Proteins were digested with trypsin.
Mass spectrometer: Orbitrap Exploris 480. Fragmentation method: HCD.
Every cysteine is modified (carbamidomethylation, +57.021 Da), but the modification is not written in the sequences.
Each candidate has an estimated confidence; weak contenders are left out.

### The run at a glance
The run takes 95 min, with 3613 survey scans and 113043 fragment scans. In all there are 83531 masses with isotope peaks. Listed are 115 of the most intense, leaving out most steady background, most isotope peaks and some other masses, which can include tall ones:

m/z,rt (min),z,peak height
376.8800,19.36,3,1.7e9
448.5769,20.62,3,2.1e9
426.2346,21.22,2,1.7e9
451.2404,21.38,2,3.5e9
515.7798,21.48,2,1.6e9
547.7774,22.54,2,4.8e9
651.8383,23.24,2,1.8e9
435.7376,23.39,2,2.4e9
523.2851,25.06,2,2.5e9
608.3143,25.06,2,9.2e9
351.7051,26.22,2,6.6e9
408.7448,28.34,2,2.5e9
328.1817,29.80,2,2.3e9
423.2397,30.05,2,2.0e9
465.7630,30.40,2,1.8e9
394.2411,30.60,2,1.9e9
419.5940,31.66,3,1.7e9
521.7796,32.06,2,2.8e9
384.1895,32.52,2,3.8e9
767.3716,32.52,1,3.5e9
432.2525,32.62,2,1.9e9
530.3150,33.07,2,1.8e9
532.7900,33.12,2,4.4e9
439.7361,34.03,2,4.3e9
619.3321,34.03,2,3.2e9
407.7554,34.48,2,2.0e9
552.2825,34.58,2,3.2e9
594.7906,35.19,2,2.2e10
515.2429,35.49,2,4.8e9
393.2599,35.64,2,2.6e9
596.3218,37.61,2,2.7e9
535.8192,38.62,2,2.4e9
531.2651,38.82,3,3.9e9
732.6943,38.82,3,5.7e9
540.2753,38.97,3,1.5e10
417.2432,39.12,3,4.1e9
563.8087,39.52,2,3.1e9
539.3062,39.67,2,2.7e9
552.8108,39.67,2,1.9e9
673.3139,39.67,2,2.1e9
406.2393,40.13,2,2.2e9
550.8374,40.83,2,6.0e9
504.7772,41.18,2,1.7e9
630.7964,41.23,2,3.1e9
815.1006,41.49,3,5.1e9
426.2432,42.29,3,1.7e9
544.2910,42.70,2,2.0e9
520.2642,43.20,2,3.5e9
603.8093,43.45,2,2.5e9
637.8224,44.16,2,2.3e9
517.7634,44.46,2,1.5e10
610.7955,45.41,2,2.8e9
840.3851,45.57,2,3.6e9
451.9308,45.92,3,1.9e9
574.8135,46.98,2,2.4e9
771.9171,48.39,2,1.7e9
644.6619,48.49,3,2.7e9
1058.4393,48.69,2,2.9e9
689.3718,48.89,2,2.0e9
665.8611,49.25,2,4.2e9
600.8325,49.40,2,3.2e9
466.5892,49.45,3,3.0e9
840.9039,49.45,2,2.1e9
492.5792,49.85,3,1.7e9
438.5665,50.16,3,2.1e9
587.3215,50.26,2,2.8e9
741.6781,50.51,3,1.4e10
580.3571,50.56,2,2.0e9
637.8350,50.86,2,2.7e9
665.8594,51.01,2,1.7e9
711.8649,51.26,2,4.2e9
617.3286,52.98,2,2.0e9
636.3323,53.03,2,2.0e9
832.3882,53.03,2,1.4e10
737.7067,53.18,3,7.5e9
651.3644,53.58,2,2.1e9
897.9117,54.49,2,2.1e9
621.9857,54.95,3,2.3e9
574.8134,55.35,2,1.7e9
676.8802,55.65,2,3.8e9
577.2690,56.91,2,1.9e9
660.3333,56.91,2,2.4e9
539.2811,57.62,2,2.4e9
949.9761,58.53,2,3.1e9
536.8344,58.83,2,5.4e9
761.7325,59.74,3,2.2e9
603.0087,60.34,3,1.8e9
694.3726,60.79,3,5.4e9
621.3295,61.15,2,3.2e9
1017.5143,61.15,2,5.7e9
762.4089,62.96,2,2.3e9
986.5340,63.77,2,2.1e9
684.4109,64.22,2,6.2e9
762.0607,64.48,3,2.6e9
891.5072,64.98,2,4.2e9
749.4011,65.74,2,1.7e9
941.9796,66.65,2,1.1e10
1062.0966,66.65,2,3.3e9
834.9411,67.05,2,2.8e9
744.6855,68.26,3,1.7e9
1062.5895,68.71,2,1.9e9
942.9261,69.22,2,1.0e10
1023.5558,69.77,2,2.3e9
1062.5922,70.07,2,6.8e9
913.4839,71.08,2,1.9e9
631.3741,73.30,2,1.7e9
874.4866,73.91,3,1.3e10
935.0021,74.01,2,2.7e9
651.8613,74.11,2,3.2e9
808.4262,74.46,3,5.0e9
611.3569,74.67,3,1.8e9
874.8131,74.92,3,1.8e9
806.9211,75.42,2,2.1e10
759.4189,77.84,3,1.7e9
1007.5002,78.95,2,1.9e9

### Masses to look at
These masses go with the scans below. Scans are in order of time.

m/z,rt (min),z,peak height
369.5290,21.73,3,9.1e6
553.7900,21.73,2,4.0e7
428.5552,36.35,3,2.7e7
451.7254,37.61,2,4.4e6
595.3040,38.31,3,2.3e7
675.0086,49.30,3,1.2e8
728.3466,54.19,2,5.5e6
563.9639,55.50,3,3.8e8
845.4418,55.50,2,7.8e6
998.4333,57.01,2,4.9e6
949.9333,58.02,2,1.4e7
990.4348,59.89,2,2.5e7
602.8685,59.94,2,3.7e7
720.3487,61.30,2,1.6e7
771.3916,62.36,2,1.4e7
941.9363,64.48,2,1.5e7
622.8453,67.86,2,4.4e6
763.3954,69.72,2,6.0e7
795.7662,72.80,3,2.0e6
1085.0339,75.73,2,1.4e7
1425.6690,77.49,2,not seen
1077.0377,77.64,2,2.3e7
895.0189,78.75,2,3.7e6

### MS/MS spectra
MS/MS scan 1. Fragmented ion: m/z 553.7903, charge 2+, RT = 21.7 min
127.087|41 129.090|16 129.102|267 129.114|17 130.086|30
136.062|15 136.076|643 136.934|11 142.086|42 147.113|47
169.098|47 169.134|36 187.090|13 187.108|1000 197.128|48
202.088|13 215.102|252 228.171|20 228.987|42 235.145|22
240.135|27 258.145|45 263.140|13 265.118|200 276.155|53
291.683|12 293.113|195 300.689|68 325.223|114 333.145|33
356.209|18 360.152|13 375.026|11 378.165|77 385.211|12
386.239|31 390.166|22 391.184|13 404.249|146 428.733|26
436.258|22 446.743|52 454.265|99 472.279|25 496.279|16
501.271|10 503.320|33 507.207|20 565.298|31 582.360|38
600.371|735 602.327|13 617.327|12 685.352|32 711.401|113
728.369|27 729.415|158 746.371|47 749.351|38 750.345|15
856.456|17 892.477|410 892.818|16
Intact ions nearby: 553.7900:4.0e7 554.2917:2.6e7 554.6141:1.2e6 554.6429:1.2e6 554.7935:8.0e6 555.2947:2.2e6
Assignments: 147.113 y1 | 276.155 y2 | 404.249 y3 | 503.320 y4 | 600.371 y5 | 300.689 y5 2+ | 729.415 y6 | 892.477 y7 | 446.743 y7 2+ | 496.279 y8 2+ | 215.102 b2 | 378.165 b3 | 507.207 b4 | 129.102 y1-H2O | 130.086 y1-NH3 | 258.145 y2-H2O | 386.239 y3-H2O | 582.360 y5-H2O | 291.683 y5-H2O 2+ | 711.401 y6-H2O | 356.209 y6-H2O 2+ | 360.152 b3-H2O | 187.108 a2 | 169.134 internal-PV-CO | 197.128 internal-PV | 228.171 internal-VK | 235.145 internal-VY-CO | 263.140 internal-VY | 265.118 internal-YE-CO | 293.113 internal-YE | 325.223 internal-PVK | 390.166 internal-YEP | 454.265 internal-EPVK | 136.076 immonium Y
First choice: DVYEPVKEK
ID confidence: 0.99

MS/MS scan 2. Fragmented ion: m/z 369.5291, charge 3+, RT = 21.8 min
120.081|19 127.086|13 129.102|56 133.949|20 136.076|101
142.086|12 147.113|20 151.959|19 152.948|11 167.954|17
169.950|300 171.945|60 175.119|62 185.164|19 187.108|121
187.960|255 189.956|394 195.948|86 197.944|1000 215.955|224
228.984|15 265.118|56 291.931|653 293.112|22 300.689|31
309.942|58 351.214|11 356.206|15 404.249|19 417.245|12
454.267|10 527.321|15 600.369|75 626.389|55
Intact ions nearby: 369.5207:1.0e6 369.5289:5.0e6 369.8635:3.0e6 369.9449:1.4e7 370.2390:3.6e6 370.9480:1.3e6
Same neutral mass as scan 1, in a different charge state and at about the same time. Recurring here: scan 1's y1, y3, y5 and y5 2+.
Assignments: 147.113 y1 | 404.249 y3 | 600.369 y5 | 300.689 y5 2+ | 129.102 y1-H2O | 356.206 y6-H2O 2+ | 187.108 a2 | 136.076 immonium Y
First choice: DVYEPVKEK
ID confidence: 0.85

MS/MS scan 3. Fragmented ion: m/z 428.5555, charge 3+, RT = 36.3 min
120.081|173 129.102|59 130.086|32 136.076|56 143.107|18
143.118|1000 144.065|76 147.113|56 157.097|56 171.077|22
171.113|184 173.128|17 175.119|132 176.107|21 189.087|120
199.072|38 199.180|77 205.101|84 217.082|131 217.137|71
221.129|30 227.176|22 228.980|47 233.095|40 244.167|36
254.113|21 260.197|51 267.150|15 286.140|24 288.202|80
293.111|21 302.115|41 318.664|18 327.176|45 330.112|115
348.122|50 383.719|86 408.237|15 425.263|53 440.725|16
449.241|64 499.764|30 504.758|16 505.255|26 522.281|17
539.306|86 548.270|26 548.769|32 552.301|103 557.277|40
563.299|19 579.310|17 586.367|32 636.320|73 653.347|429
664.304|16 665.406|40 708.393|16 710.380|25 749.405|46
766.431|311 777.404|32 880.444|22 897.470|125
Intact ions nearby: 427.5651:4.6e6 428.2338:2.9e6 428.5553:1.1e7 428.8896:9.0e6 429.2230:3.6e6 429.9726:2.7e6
Assignments: 175.119 y1 | 288.202 y2 | 425.263 y3 | 539.306 y4 | 653.347 y5 | 327.176 y5 2+ | 766.431 y6 | 383.719 y6 2+ | 897.470 y7 | 449.241 y7 2+ | 499.764 y8 2+ | 557.277 y9 2+ | 171.113 b2 | 286.140 b3 | 408.237 y3-NH3 | 522.281 y4-NH3 | 636.320 y5-NH3 | 318.664 y5-NH3 2+ | 749.405 y6-NH3 | 880.444 y7-NH3 | 440.725 y7-NH3 2+ | 548.270 y9-H2O 2+ | 548.769 y9-NH3 2+ | 143.118 a2 | 189.087 internal-DT-CO | 199.072 internal-DT-H2O | 205.101 internal-TM-CO | 217.082 internal-DT | 233.095 internal-TM | 330.112 internal-DTM-H2O | 348.122 internal-DTM
First choice: GLDTMINNHLR
ID confidence: 0.99

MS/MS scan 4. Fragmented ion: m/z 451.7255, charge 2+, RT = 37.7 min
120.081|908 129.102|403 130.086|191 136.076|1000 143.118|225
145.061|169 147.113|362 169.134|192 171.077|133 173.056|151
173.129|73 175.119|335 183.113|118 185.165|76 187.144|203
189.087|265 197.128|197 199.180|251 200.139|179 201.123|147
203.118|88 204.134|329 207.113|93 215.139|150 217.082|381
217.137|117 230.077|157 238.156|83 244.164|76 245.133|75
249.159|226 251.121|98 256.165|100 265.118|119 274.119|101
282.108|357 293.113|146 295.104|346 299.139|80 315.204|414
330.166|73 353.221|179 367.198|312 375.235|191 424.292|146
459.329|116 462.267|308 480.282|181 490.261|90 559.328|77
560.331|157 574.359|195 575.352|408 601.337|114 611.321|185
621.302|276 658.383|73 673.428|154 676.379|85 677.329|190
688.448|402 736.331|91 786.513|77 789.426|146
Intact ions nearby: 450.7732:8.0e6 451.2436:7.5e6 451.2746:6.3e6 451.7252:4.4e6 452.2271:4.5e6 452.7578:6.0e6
Assignments: 147.113 y1 | 204.134 y2 | 367.198 y3 | 480.282 y4 | 611.321 y5 | 145.061 b2 | 129.102 y1-H2O | 130.086 y1-NH3 | 274.119 b3-H2O | 120.081 immonium F | 136.076 immonium Y
First choice: GSFMIYGK
ID confidence: 0.99

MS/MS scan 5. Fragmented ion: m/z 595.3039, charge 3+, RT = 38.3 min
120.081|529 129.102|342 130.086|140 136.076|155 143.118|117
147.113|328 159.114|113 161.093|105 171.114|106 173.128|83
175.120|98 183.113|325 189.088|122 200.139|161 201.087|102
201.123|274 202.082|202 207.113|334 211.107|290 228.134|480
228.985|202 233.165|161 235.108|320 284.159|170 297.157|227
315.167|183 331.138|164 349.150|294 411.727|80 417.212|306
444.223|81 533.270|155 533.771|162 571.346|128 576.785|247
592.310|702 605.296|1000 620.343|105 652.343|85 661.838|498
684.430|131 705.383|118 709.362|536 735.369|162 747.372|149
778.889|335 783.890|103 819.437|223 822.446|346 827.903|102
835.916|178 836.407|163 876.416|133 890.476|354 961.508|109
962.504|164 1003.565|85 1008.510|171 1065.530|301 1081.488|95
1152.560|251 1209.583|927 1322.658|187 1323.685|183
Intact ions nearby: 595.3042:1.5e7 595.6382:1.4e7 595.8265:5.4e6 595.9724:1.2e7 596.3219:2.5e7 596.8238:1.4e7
Assignments: 147.113 y1 | 652.343 y5 | 709.362 y6 | 822.446 y7 | 411.727 y7 2+ | 1008.510 y9 | 1065.530 y10 | 533.270 y10 2+ | 1152.560 y11 | 576.785 y11 2+ | 1209.583 y12 | 605.296 y12 2+ | 1322.658 y13 | 661.838 y13 2+ | 735.369 y14 2+ | 778.889 y15 2+ | 835.916 y16 2+ | 228.134 b2 | 315.167 b3 | 129.102 y1-H2O | 130.086 y1-NH3 | 211.107 b2-NH3 | 297.157 b3-H2O | 444.223 b4-H2O | 200.139 a2 | 143.118 internal-IG-CO | 171.114 internal-IG | 202.082 internal-NS | 207.113 internal-SF-CO | 235.108 internal-SF | 331.138 internal-NSF-H2O | 349.150 internal-NSF | 120.081 immonium F | 136.076 immonium Y | 533.771 y10 2+ isotope
First choice: INSFIGSGGELGYRGEK
ID confidence: 0.99

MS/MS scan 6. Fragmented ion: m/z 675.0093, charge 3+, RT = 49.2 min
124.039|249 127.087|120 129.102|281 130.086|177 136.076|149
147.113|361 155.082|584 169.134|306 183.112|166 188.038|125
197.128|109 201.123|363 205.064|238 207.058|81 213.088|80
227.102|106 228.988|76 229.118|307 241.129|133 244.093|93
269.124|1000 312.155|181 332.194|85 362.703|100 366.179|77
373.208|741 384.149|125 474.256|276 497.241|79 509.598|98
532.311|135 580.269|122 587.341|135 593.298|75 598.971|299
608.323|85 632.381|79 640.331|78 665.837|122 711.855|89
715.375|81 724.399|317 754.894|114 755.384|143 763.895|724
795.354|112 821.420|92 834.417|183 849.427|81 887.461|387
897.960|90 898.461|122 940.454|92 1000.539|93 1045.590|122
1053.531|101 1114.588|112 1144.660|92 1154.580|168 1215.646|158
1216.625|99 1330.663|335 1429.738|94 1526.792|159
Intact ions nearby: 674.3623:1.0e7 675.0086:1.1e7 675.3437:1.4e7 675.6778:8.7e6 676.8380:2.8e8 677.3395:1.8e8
Assignments: 147.113 y1 | 373.208 y3 | 474.256 y4 | 587.341 y5 | 724.399 y6 | 362.703 y6 2+ | 887.461 y7 | 1000.539 y8 | 1114.588 y9 | 1215.646 y10 | 608.323 y10 2+ | 1330.663 y11 | 665.837 y11 2+ | 1429.738 y12 | 715.375 y12 2+ | 1526.792 y13 | 763.895 y13 2+ | 849.427 y15 2+ | 897.960 y16 2+ | 598.971 y16 3+ | 229.118 b2 | 497.241 b5 | 129.102 y1-H2O | 130.086 y1-NH3 | 754.894 y13-H2O 2+ | 755.384 y13-NH3 2+ | 201.123 a2 | 127.087 internal-PG-CO | 155.082 internal-PG | 169.134 internal-PV-CO | 197.128 internal-PV | 213.088 internal-DP | 227.102 internal-PE | 269.124 internal-PGN | 312.155 internal-PVD | 366.179 internal-PGNP | 384.149 internal-DPGN | 580.269 internal-PGNPVD | 640.331 internal-PVDTNI | 136.076 immonium Y | 898.461 y16 2+ isotope
First choice: IDPGNPVDTNIYHLTPEK
ID confidence: 0.99

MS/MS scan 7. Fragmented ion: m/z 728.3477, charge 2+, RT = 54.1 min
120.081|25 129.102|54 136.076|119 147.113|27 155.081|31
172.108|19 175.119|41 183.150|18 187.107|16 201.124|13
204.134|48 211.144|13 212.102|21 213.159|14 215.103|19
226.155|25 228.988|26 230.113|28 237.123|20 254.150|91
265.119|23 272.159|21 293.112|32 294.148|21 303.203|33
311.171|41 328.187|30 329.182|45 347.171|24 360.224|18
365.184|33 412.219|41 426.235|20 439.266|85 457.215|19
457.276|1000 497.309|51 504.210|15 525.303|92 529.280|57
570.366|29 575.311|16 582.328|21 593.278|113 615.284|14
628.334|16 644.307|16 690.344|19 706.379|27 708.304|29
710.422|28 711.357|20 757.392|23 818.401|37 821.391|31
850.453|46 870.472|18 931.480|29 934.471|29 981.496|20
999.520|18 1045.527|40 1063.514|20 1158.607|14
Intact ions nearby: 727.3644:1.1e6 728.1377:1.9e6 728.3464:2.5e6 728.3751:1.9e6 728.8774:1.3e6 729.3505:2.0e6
Assignments: 147.113 y1 | 294.148 y2 | 365.184 y3 | 593.278 y5 | 708.304 y6 | 821.391 y7 | 934.471 y8 | 1063.514 y9 | 230.113 b3 | 129.102 y1-H2O | 529.280 y5-CH4SO | 644.307 y6-CH4SO | 757.392 y7-CH4SO | 870.472 y8-CH4SO | 999.520 y9-CH4SO | 212.102 b3-H2O | 504.210 b5-H2O | 136.076 immonium Y
First choice: AGTYELLDPMAM[Oxidation]K
ID confidence: 0.99

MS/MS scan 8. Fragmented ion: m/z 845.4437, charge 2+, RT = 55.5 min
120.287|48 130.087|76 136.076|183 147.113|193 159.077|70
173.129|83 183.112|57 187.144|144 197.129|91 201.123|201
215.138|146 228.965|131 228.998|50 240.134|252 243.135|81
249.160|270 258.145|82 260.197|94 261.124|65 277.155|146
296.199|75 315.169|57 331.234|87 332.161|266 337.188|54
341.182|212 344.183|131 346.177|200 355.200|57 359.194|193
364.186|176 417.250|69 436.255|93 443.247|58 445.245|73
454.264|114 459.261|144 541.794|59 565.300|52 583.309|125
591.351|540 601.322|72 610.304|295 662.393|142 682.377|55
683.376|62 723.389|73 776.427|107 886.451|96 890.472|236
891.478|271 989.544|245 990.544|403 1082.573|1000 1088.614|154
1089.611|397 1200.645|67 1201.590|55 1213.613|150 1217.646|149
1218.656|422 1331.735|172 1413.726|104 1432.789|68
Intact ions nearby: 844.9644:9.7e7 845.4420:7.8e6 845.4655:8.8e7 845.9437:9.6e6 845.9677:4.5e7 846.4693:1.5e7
Assignments: 610.304 y6 | 723.389 y7 | 886.451 y8 | 1082.573 y10 | 541.794 y10 2+ | 1213.613 y11 | 1413.726 y13 | 277.155 b2 | 364.186 b3 | 346.177 b3-H2O | 459.261 b4-H2O | 249.160 a2 | 332.161 internal-SLM | 445.245 internal-ISLM | 136.076 immonium Y
First choice: YISLMPVYLPHSGGR
ID confidence: 0.99

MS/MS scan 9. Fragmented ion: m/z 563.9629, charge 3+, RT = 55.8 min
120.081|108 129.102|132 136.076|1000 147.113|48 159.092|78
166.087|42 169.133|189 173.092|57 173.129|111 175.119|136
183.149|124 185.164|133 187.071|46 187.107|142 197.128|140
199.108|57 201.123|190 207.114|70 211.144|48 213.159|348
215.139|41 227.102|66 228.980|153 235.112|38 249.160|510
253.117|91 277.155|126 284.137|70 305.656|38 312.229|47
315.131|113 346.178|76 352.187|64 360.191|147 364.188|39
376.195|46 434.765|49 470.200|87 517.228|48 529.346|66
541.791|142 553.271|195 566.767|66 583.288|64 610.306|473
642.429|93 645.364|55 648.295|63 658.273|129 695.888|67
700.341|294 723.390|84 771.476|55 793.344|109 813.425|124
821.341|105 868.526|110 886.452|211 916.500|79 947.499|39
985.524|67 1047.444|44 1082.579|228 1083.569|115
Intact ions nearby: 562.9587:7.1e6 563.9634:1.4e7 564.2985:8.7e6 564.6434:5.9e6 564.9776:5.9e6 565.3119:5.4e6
Same neutral mass as scan 8, at another charge and at about the same time. Shared peaks include that scan's b2, b3, y6, y7, y8, y10 and y10 2+.
Assignments: 175.119 y1 | 376.195 y4 | 610.306 y6 | 305.656 y6 2+ | 723.390 y7 | 886.452 y8 | 985.524 y9 | 1082.579 y10 | 541.791 y10 2+ | 277.155 b2 | 364.188 b3 | 346.178 b3-H2O | 249.160 a2 | 360.191 internal-PVY | 136.076 immonium Y
First choice: YISLMPVYLPHSGGR
ID confidence: 0.99

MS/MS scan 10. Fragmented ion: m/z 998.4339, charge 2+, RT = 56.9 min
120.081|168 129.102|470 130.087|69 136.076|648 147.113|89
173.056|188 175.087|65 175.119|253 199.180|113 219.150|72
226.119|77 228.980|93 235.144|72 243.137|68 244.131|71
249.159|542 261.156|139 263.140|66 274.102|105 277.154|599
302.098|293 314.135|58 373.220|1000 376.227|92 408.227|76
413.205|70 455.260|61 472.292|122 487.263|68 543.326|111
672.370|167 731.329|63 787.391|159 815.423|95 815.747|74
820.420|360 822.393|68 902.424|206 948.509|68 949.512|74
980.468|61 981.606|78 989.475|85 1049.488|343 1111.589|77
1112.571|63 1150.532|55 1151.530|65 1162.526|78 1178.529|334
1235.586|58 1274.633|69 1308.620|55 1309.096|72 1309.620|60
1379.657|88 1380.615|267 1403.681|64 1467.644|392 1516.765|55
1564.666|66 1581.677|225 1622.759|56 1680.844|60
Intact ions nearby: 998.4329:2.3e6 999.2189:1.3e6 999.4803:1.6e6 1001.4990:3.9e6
Assignments: 175.119 y1 | 373.220 y3 | 472.292 y4 | 543.326 y5 | 672.370 y6 | 787.391 y7 | 902.424 y8 | 1049.488 y9 | 1178.529 y10 | 1380.615 y11 | 1467.644 y12 | 1581.677 y13 | 173.056 b2 | 302.098 b3 | 455.260 y4-NH3 | 1564.666 y13-NH3 | 274.102 a3 | 120.081 immonium F
First choice: GDELNSW[Oxidation]EFDDEAVPTR
ID confidence: 0.90

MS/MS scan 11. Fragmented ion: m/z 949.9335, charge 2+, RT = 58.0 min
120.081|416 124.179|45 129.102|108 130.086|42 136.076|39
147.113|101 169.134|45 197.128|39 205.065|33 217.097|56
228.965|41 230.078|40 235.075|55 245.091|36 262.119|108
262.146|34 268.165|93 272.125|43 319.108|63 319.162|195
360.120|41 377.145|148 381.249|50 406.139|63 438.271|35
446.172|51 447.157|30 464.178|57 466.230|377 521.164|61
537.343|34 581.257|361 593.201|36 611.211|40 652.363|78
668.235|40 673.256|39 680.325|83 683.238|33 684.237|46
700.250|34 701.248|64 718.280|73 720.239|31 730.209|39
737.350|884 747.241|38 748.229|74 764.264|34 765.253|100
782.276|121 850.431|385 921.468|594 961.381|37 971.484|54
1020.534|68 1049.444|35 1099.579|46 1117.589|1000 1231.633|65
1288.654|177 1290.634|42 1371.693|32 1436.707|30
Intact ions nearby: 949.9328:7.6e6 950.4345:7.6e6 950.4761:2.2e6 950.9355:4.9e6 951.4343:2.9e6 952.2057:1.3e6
Assignments: 147.113 y1 | 319.162 y3 | 466.230 y4 | 581.257 y5 | 680.325 y6 | 737.350 y7 | 850.431 y8 | 921.468 y9 | 1020.534 y10 | 1117.589 y11 | 1231.633 y12 | 1288.654 y13 | 262.119 b2 | 377.145 b3 | 464.178 b4 | 611.211 b5 | 668.235 b6 | 782.276 b7 | 1049.444 b10 | 129.102 y1-H2O | 130.086 y1-NH3 | 1099.579 y11-H2O | 1371.693 y14-CH4SO | 245.091 b2-NH3 | 360.120 b3-NH3 | 446.172 b4-H2O | 593.201 b5-H2O | 718.280 b7-CH4SO | 764.264 b7-H2O | 765.253 b7-NH3 | 961.381 b9-NH3 | 169.134 internal-PV-CO | 197.128 internal-PV | 205.065 internal-M[Oxidation]G | 230.078 internal-ND | 235.075 internal-SM[Oxidation] | 268.165 internal-PVA | 272.125 internal-GVD | 319.108 internal-M[Oxidation]GN | 381.249 internal-PVAI | 406.139 internal-SM[Oxidation]GN | 438.271 internal-PVAIG | 537.343 internal-PVAIGV | 120.081 immonium F
First choice: FNDSM[Oxidation]GNPVAIGVDFGDK
ID confidence: 0.99

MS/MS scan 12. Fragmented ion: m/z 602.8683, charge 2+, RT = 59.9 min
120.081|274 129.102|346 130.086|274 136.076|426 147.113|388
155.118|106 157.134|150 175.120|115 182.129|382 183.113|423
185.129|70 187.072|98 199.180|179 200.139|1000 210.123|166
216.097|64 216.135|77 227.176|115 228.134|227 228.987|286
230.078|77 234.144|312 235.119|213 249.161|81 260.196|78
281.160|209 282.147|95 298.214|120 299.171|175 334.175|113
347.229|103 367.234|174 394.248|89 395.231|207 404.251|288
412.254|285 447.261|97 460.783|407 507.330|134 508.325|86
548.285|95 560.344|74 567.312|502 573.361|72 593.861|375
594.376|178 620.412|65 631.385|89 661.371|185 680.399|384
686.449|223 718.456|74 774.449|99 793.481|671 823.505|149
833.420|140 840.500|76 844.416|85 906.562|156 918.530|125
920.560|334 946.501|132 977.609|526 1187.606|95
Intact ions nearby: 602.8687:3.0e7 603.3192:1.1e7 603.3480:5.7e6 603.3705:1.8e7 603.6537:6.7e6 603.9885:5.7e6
Assignments: 147.113 y1 | 234.144 y2 | 347.229 y3 | 404.251 y4 | 567.312 y5 | 680.399 y6 | 793.481 y7 | 906.562 y8 | 977.609 y9 | 228.134 b2 | 299.171 b3 | 412.254 b4 | 129.102 y1-H2O | 130.086 y1-NH3 | 216.135 y2-H2O | 210.123 b2-H2O | 281.160 b3-H2O | 282.147 b3-NH3 | 394.248 b4-H2O | 395.231 b4-NH3 | 507.330 b5-H2O | 620.412 b6-H2O | 840.500 b8-H2O | 200.139 a2 | 593.861 p-H2O 2+ | 157.134 internal-AI-CO | 185.129 internal-AI | 199.180 internal-IL-CO | 227.176 internal-IL | 298.214 internal-AIL | 334.175 internal-IYG | 447.261 internal-LIYG | 136.076 immonium Y
First choice: QVAILIYGLSK
ID confidence: 0.99

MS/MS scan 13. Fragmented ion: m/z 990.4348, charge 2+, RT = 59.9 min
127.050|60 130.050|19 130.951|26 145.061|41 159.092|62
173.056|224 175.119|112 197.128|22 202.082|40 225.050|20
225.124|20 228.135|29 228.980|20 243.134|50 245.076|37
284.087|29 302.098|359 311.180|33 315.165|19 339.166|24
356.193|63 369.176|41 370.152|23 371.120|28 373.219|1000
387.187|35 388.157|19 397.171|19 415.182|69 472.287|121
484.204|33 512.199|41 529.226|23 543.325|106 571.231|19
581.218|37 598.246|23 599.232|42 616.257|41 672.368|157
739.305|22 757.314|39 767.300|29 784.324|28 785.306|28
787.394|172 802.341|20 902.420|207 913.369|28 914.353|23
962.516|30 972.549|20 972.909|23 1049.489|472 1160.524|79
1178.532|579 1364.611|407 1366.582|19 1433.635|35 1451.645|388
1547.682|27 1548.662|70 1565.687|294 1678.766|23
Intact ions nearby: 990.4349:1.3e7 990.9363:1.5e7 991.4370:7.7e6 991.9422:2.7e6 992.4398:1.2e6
Compared with scan 10, this peptide measures about 16.00 Da lighter. The peaks in common include that scan's y3, y4, y5, y6, y7, y8, y9 and y10. Shifted by that mass: scan 10's y11 to 1364.611, y12 to 1451.645, y13 to 1565.687.
Assignments: 175.119 y1 | 373.219 y3 | 472.287 y4 | 543.325 y5 | 672.368 y6 | 787.394 y7 | 902.420 y8 | 1049.489 y9 | 1178.532 y10 | 1364.611 y11 | 1451.645 y12 | 1565.687 y13 | 1678.766 y14 | 173.056 b2 | 302.098 b3 | 415.182 b4 | 529.226 b5 | 616.257 b6 | 802.341 b7 | 356.193 y3-NH3 | 1160.524 y10-H2O | 1433.635 y12-H2O | 1547.682 y13-H2O | 1548.662 y13-NH3 | 284.087 b3-H2O | 397.171 b4-H2O | 512.199 b5-NH3 | 598.246 b6-H2O | 599.232 b6-NH3 | 784.324 b7-H2O | 785.306 b7-NH3 | 913.369 b8-H2O | 914.353 b8-NH3 | 145.061 a2 | 387.187 a4 | 197.128 internal-VP | 202.082 internal-NS | 225.124 internal-EL-H2O | 228.135 internal-LN | 243.134 internal-EL | 245.076 internal-DE | 315.165 internal-LNS | 159.092 immonium W
First choice: GDELNSWEFDDEAVPTR
ID confidence: 0.99

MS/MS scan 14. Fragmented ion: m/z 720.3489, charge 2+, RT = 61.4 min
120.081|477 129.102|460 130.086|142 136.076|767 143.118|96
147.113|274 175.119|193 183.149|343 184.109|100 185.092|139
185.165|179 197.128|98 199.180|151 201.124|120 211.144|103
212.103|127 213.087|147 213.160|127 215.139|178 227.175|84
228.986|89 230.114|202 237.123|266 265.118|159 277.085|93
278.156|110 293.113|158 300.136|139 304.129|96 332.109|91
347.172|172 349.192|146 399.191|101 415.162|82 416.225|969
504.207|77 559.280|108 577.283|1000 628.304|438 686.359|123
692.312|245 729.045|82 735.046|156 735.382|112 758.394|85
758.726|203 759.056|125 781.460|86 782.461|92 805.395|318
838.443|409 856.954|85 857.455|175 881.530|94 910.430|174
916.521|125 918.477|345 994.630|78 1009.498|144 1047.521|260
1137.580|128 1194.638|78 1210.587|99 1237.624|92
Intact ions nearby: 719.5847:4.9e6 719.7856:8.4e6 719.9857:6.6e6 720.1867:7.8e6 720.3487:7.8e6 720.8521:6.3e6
Against scan 7, this peptide measures about 16.00 Da lighter. Recurring here: scan 7's b3 and y1. Shifted by that mass: scan 7's y2 to 278.156, y3 to 349.192, y5 to 577.283, y6 to 692.312, y7 to 805.395.
Assignments: 147.113 y1 | 278.156 y2 | 349.192 y3 | 577.283 y5 | 692.312 y6 | 805.395 y7 | 918.477 y8 | 1047.521 y9 | 1210.587 y10 | 230.114 b3 | 129.102 y1-H2O | 130.086 y1-NH3 | 212.103 b3-H2O | 504.207 b5-H2O | 300.136 internal-PMA | 415.162 internal-DPMA | 136.076 immonium Y
First choice: AGTYELLDPMAMK
ID confidence: 0.99

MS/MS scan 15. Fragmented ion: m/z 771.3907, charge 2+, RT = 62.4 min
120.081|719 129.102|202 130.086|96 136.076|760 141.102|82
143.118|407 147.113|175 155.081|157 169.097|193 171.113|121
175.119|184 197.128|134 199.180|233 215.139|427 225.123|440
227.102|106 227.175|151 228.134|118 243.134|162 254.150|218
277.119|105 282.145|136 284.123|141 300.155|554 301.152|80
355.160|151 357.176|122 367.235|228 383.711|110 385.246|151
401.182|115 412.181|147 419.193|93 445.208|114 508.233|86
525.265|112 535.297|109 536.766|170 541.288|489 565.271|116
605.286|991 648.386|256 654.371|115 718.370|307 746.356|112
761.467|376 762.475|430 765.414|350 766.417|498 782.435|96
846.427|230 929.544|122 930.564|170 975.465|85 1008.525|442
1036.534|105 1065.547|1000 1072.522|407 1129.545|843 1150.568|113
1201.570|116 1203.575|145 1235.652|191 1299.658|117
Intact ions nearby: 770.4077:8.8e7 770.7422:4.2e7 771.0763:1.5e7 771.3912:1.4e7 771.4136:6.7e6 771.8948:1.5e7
Assignments: 175.119 y1 | 508.233 y3 | 605.286 y4 | 718.370 y5 | 846.427 y6 | 975.465 y7 | 1072.522 y8 | 536.766 y8 2+ | 1129.545 y9 | 565.271 y9 2+ | 1299.658 y11 | 243.134 b2 | 300.155 b3 | 541.288 y4-CH4SO | 654.371 y5-CH4SO | 782.435 y6-CH4SO | 1008.525 y8-CH4SO | 1065.547 y9-CH4SO | 1235.652 y11-CH4SO | 225.123 b2-H2O | 282.145 b3-H2O | 215.139 a2 | 228.134 internal-GIG | 284.123 internal-GPE | 355.160 internal-PEQ | 412.181 internal-GPEQ
First choice: ELGIGPEQLPWM[Oxidation]R
ID confidence: 0.99

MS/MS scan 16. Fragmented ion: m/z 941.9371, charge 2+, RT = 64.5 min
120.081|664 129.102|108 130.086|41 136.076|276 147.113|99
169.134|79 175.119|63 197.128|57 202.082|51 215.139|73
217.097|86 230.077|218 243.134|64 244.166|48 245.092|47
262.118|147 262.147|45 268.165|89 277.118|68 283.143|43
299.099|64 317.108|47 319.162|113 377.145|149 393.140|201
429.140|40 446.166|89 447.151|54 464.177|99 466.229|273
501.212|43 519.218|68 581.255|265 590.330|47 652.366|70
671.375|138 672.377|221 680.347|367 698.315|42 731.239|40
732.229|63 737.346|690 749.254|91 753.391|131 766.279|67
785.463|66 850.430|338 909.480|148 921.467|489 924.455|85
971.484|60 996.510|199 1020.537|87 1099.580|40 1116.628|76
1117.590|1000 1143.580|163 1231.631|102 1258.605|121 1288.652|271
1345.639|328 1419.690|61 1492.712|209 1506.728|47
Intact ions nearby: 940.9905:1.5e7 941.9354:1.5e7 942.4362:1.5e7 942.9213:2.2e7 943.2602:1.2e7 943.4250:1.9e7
Relative to scan 11, this peptide measures about 15.99 Da lighter. The peaks in common include that scan's y5, y7, y8, y9, y10, y11, y12 and y13. Shifted by that mass: that scan's b7 to 766.279.
Assignments: 147.113 y1 | 319.162 y3 | 466.229 y4 | 581.255 y5 | 737.346 y7 | 850.430 y8 | 921.467 y9 | 1020.537 y10 | 1117.590 y11 | 1231.631 y12 | 1288.652 y13 | 1419.690 y14 | 1506.728 y15 | 262.118 b2 | 377.145 b3 | 464.177 b4 | 766.279 b7 | 129.102 y1-H2O | 130.086 y1-NH3 | 1099.580 y11-H2O | 245.092 b2-NH3 | 446.166 b4-H2O | 447.151 b4-NH3 | 749.254 b7-NH3 | 169.134 internal-PV-CO | 197.128 internal-PV | 202.082 internal-ND-CO | 230.077 internal-ND | 268.165 internal-PVA | 299.099 internal-NDS-H2O | 317.108 internal-NDS | 120.081 immonium F
First choice: FNDSMGNPVAIGVDFGDK
ID confidence: 0.99

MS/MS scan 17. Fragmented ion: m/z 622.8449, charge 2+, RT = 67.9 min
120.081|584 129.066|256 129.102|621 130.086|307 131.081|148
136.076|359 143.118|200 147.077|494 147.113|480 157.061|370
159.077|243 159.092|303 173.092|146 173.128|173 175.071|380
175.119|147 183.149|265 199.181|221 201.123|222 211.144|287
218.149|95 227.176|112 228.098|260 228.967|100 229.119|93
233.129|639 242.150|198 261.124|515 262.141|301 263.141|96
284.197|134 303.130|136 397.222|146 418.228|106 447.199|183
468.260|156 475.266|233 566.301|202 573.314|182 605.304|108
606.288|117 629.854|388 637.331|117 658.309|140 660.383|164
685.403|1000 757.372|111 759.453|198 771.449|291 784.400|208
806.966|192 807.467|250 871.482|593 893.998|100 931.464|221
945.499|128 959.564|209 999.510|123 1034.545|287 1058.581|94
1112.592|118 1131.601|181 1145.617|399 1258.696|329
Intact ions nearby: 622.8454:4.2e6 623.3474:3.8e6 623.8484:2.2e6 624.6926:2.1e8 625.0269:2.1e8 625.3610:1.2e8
Assignments: 147.113 y1 | 218.149 y2 | 475.266 y4 | 685.403 y6 | 871.482 y7 | 1034.545 y8 | 1131.601 y9 | 566.301 y9 2+ | 211.144 b2 | 129.102 y1-H2O | 130.086 y1-NH3 | 201.123 y2-NH3 | 183.149 a2 | 397.222 internal-WPI | 447.199 internal-PYW | 468.260 internal-PIWA | 136.076 immonium Y | 159.092 immonium W
First choice: IPYWPIWAAK
ID confidence: 0.99

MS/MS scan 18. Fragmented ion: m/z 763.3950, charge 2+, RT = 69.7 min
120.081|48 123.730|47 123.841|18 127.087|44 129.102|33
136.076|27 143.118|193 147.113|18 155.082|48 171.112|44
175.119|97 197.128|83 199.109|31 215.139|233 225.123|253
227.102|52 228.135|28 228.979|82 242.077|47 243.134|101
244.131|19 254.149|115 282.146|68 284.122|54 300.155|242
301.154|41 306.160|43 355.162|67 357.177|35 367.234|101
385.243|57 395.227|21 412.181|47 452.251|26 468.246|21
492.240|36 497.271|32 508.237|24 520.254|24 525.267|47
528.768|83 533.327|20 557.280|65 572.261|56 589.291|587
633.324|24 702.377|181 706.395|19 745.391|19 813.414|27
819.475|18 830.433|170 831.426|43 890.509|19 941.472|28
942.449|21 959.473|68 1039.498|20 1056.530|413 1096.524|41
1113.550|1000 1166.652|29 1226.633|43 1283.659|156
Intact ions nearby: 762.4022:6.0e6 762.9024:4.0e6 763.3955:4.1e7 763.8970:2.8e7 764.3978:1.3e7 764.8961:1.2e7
Relative to scan 15, the neutral mass is about 15.99 Da lighter. The peaks in common include that scan's b2, b3 and y1. Moved by the same mass: that scan's y3 to 492.240, y4 to 589.291, y5 to 702.377, y6 to 830.433, y7 to 959.473.
Assignments: 175.119 y1 | 306.160 y2 | 492.240 y3 | 589.291 y4 | 702.377 y5 | 830.433 y6 | 959.473 y7 | 1056.530 y8 | 528.768 y8 2+ | 1113.550 y9 | 557.280 y9 2+ | 1226.633 y10 | 1283.659 y11 | 243.134 b2 | 300.155 b3 | 572.261 y4-NH3 | 813.414 y6-NH3 | 941.472 y7-H2O | 942.449 y7-NH3 | 1039.498 y8-NH3 | 520.254 y8-NH3 2+ | 1096.524 y9-NH3 | 633.324 y11-H2O 2+ | 225.123 b2-H2O | 282.146 b3-H2O | 395.227 b4-H2O | 452.251 b5-H2O | 215.139 a2 | 127.087 internal-GP-CO | 143.118 internal-LG-CO | 155.082 internal-GP | 171.112 internal-LG | 199.109 internal-PE-CO | 227.102 internal-PE | 228.135 internal-GIG | 284.122 internal-GPE | 355.162 internal-PEQ | 412.181 internal-GPEQ | 468.246 internal-PEQL
First choice: ELGIGPEQLPWMR
ID confidence: 0.99

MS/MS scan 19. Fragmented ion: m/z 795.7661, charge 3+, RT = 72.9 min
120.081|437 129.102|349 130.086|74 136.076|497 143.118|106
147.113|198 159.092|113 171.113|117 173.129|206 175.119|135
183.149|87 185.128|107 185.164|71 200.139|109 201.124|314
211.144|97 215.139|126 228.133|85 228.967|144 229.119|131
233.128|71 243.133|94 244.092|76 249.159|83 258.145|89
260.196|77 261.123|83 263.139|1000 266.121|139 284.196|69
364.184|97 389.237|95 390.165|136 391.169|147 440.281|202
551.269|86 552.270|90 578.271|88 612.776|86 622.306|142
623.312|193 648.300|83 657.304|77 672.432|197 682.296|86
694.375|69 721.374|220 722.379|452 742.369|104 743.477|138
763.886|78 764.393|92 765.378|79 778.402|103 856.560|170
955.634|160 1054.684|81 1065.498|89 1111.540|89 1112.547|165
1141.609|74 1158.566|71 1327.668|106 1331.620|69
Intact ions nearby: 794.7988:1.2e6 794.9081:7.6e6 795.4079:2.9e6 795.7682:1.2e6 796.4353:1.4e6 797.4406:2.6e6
Assignments: 147.113 y1 | 389.237 y3 | 672.432 y6 | 743.477 y7 | 856.560 y8 | 955.634 y9 | 1054.684 y10 | 200.139 b2 | 742.369 b7 | 1331.620 b14 | 765.378 b16 2+ | 129.102 y1-H2O | 130.086 y1-NH3 | 258.145 y2-H2O | 578.271 b12-H2O 2+ | 657.304 b14-H2O 2+
First choice: KAQDAEVGDGTTSAVVLAGLLLEK
ID confidence: 0.90

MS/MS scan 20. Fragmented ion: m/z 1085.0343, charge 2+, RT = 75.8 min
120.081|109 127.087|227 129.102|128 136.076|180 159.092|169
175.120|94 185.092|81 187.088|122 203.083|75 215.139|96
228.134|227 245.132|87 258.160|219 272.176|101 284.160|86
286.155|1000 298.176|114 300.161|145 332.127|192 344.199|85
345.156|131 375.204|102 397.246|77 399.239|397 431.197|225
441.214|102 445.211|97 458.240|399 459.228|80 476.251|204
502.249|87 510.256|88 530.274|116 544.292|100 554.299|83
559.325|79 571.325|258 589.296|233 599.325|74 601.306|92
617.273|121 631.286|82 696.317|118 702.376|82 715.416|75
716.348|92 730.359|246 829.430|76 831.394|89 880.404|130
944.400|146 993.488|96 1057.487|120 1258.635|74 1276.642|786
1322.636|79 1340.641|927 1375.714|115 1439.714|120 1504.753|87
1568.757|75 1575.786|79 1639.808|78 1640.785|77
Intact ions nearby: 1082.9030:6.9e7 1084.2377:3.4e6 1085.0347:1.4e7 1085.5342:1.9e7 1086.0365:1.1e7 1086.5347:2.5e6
Assignments: 510.256 y4 | 696.317 y6 | 944.400 y8 | 1057.487 y9 | 1340.641 y12 | 1439.714 y13 | 1568.757 y14 | 1639.808 y15 | 286.155 b2 | 399.239 b3 | 530.274 b4 | 601.306 b5 | 730.359 b6 | 829.430 b7 | 129.102 y1-H2O | 880.404 y8-CH4SO | 993.488 y9-CH4SO | 1276.642 y12-CH4SO | 1322.636 y12-H2O | 1375.714 y13-CH4SO | 1504.753 y14-CH4SO | 1575.786 y15-CH4SO | 258.160 a2 | 284.160 internal-VPS | 332.127 internal-MAE | 397.246 internal-PSVI | 431.197 internal-MAEV | 445.211 internal-IMAE | 502.249 internal-WIMA | 120.081 immonium F | 159.092 immonium W
First choice: VWIMAEVPSVITM[Oxidation]ADEFSK
ID confidence: 0.99

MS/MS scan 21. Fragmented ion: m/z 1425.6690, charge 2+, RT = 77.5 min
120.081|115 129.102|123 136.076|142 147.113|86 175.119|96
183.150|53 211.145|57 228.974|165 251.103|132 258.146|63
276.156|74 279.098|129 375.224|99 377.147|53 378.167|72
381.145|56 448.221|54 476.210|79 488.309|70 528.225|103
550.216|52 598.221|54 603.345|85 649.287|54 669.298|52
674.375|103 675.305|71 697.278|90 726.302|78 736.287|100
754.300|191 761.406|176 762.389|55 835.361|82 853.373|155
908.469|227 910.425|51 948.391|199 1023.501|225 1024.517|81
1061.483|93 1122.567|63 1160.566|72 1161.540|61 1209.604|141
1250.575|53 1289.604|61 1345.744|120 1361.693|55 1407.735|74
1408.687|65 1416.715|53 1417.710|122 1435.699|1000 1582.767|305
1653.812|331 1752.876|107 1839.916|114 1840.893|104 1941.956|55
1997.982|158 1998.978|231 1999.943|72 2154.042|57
Assignments: 147.113 y1 | 276.156 y2 | 375.224 y3 | 488.309 y4 | 674.375 y6 | 761.406 y7 | 908.469 y8 | 1023.501 y9 | 1122.567 y10 | 1209.604 y11 | 1435.699 y13 | 1582.767 y14 | 1653.812 y15 | 1752.876 y16 | 1839.916 y17 | 1997.982 y19 | 2154.042 y21 | 279.098 b2 | 378.167 b3 | 550.216 b5 | 697.278 b6 | 754.300 b7 | 853.373 b8 | 129.102 y1-H2O | 258.146 y2-H2O | 736.287 b7-H2O | 835.361 b8-H2O | 1250.575 b13-H2O | 251.103 a2 | 377.147 internal-DGFG | 675.305 internal-PESVDF | 120.081 immonium F | 136.076 immonium Y | 1998.978 y19 isotope
First choice: DYVDGFGVGTSVAFPESVDFSADIVEK
ID confidence: 0.99

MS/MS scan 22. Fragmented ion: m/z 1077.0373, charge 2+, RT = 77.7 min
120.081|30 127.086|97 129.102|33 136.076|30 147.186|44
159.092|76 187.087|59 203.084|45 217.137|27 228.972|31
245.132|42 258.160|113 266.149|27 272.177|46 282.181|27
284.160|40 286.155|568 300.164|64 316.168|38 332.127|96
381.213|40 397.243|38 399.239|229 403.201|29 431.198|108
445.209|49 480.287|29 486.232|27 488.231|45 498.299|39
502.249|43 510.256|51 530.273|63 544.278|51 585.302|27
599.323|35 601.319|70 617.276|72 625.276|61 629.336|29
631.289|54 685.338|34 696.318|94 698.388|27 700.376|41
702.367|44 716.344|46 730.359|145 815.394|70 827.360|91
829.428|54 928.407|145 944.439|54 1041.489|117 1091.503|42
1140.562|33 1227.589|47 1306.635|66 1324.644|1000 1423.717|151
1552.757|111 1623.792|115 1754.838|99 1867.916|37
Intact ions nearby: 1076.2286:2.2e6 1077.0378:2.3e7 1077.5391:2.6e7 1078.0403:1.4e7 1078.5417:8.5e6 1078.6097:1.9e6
Relative to scan 20, this peptide measures about 15.99 Da lighter. The peaks in common include that scan's b2, b3, b5, b6, b7, y4 and y6. Moved by the same mass: scan 20's y8 to 928.407, y9 to 1041.489, y12 to 1324.644, y13 to 1423.717, y14 to 1552.757.
Assignments: 381.213 y3 | 510.256 y4 | 696.318 y6 | 827.360 y7 | 928.407 y8 | 1041.489 y9 | 1140.562 y10 | 1227.589 y11 | 1324.644 y12 | 1423.717 y13 | 1552.757 y14 | 1623.792 y15 | 1754.838 y16 | 1867.916 y17 | 286.155 b2 | 399.239 b3 | 601.319 b5 | 730.359 b6 | 829.428 b7 | 129.102 y1-H2O | 1306.635 y12-H2O | 258.160 a2 | 702.367 a6 | 203.084 internal-MA | 217.137 internal-IM-CO | 245.132 internal-IM | 266.149 internal-VPS-H2O | 284.160 internal-VPS | 316.168 internal-IMA | 332.127 internal-MAE | 397.243 internal-PSVI | 431.198 internal-MAEV | 445.209 internal-IMAE | 502.249 internal-WIMA | 629.336 internal-PSVITM | 120.081 immonium F | 159.092 immonium W
First choice: VWIMAEVPSVITMADEFSK
ID confidence: 0.99

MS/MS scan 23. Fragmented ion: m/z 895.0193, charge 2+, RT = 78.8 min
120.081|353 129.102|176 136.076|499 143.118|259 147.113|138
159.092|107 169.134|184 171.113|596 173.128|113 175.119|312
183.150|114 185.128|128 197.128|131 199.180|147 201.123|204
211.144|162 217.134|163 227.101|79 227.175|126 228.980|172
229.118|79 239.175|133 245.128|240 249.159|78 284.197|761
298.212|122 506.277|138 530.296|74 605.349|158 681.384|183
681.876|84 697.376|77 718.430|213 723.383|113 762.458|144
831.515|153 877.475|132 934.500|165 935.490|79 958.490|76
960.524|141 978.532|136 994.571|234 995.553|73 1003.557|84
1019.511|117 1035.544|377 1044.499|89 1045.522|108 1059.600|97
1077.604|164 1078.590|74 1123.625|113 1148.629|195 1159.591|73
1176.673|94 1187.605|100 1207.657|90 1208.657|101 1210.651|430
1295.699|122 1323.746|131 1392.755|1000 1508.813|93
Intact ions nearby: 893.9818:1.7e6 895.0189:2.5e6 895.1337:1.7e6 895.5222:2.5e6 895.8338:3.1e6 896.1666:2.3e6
Assignments: 175.119 y1 | 762.458 y6 | 877.475 y7 | 934.500 y8 | 1035.544 y9 | 1148.629 y10 | 1295.699 y11 | 1392.755 y12 | 171.113 b2 | 284.197 b3 | 143.118 a2 | 120.081 immonium F
First choice: AVLLPFITGDFLLVDR
ID confidence: 0.99

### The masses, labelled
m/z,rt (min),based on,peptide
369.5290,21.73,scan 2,DVYEPVKEK
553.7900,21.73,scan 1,DVYEPVKEK
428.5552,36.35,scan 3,GLDTMINNHLR
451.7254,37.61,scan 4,GSFMIYGK
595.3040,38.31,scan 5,INSFIGSGGELGYRGEK
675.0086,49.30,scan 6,IDPGNPVDTNIYHLTPEK
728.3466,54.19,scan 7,AGTYELLDPMAM[Oxidation]K
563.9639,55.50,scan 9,YISLMPVYLPHSGGR
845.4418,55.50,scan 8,YISLMPVYLPHSGGR
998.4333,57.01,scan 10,GDELNSW[Oxidation]EFDDEAVPTR
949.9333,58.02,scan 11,FNDSM[Oxidation]GNPVAIGVDFGDK
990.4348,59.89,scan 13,GDELNSWEFDDEAVPTR
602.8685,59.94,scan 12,QVAILIYGLSK
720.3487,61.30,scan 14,AGTYELLDPMAMK
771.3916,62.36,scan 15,ELGIGPEQLPWM[Oxidation]R
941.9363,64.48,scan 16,FNDSMGNPVAIGVDFGDK
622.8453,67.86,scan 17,IPYWPIWAAK
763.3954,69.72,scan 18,ELGIGPEQLPWMR
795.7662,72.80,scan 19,KAQDAEVGDGTTSAVVLAGLLLEK
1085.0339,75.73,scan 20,VWIMAEVPSVITM[Oxidation]ADEFSK
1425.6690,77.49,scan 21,DYVDGFGVGTSVAFPESVDFSADIVEK
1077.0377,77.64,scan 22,VWIMAEVPSVITMADEFSK
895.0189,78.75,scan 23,AVLLPFITGDFLLVDR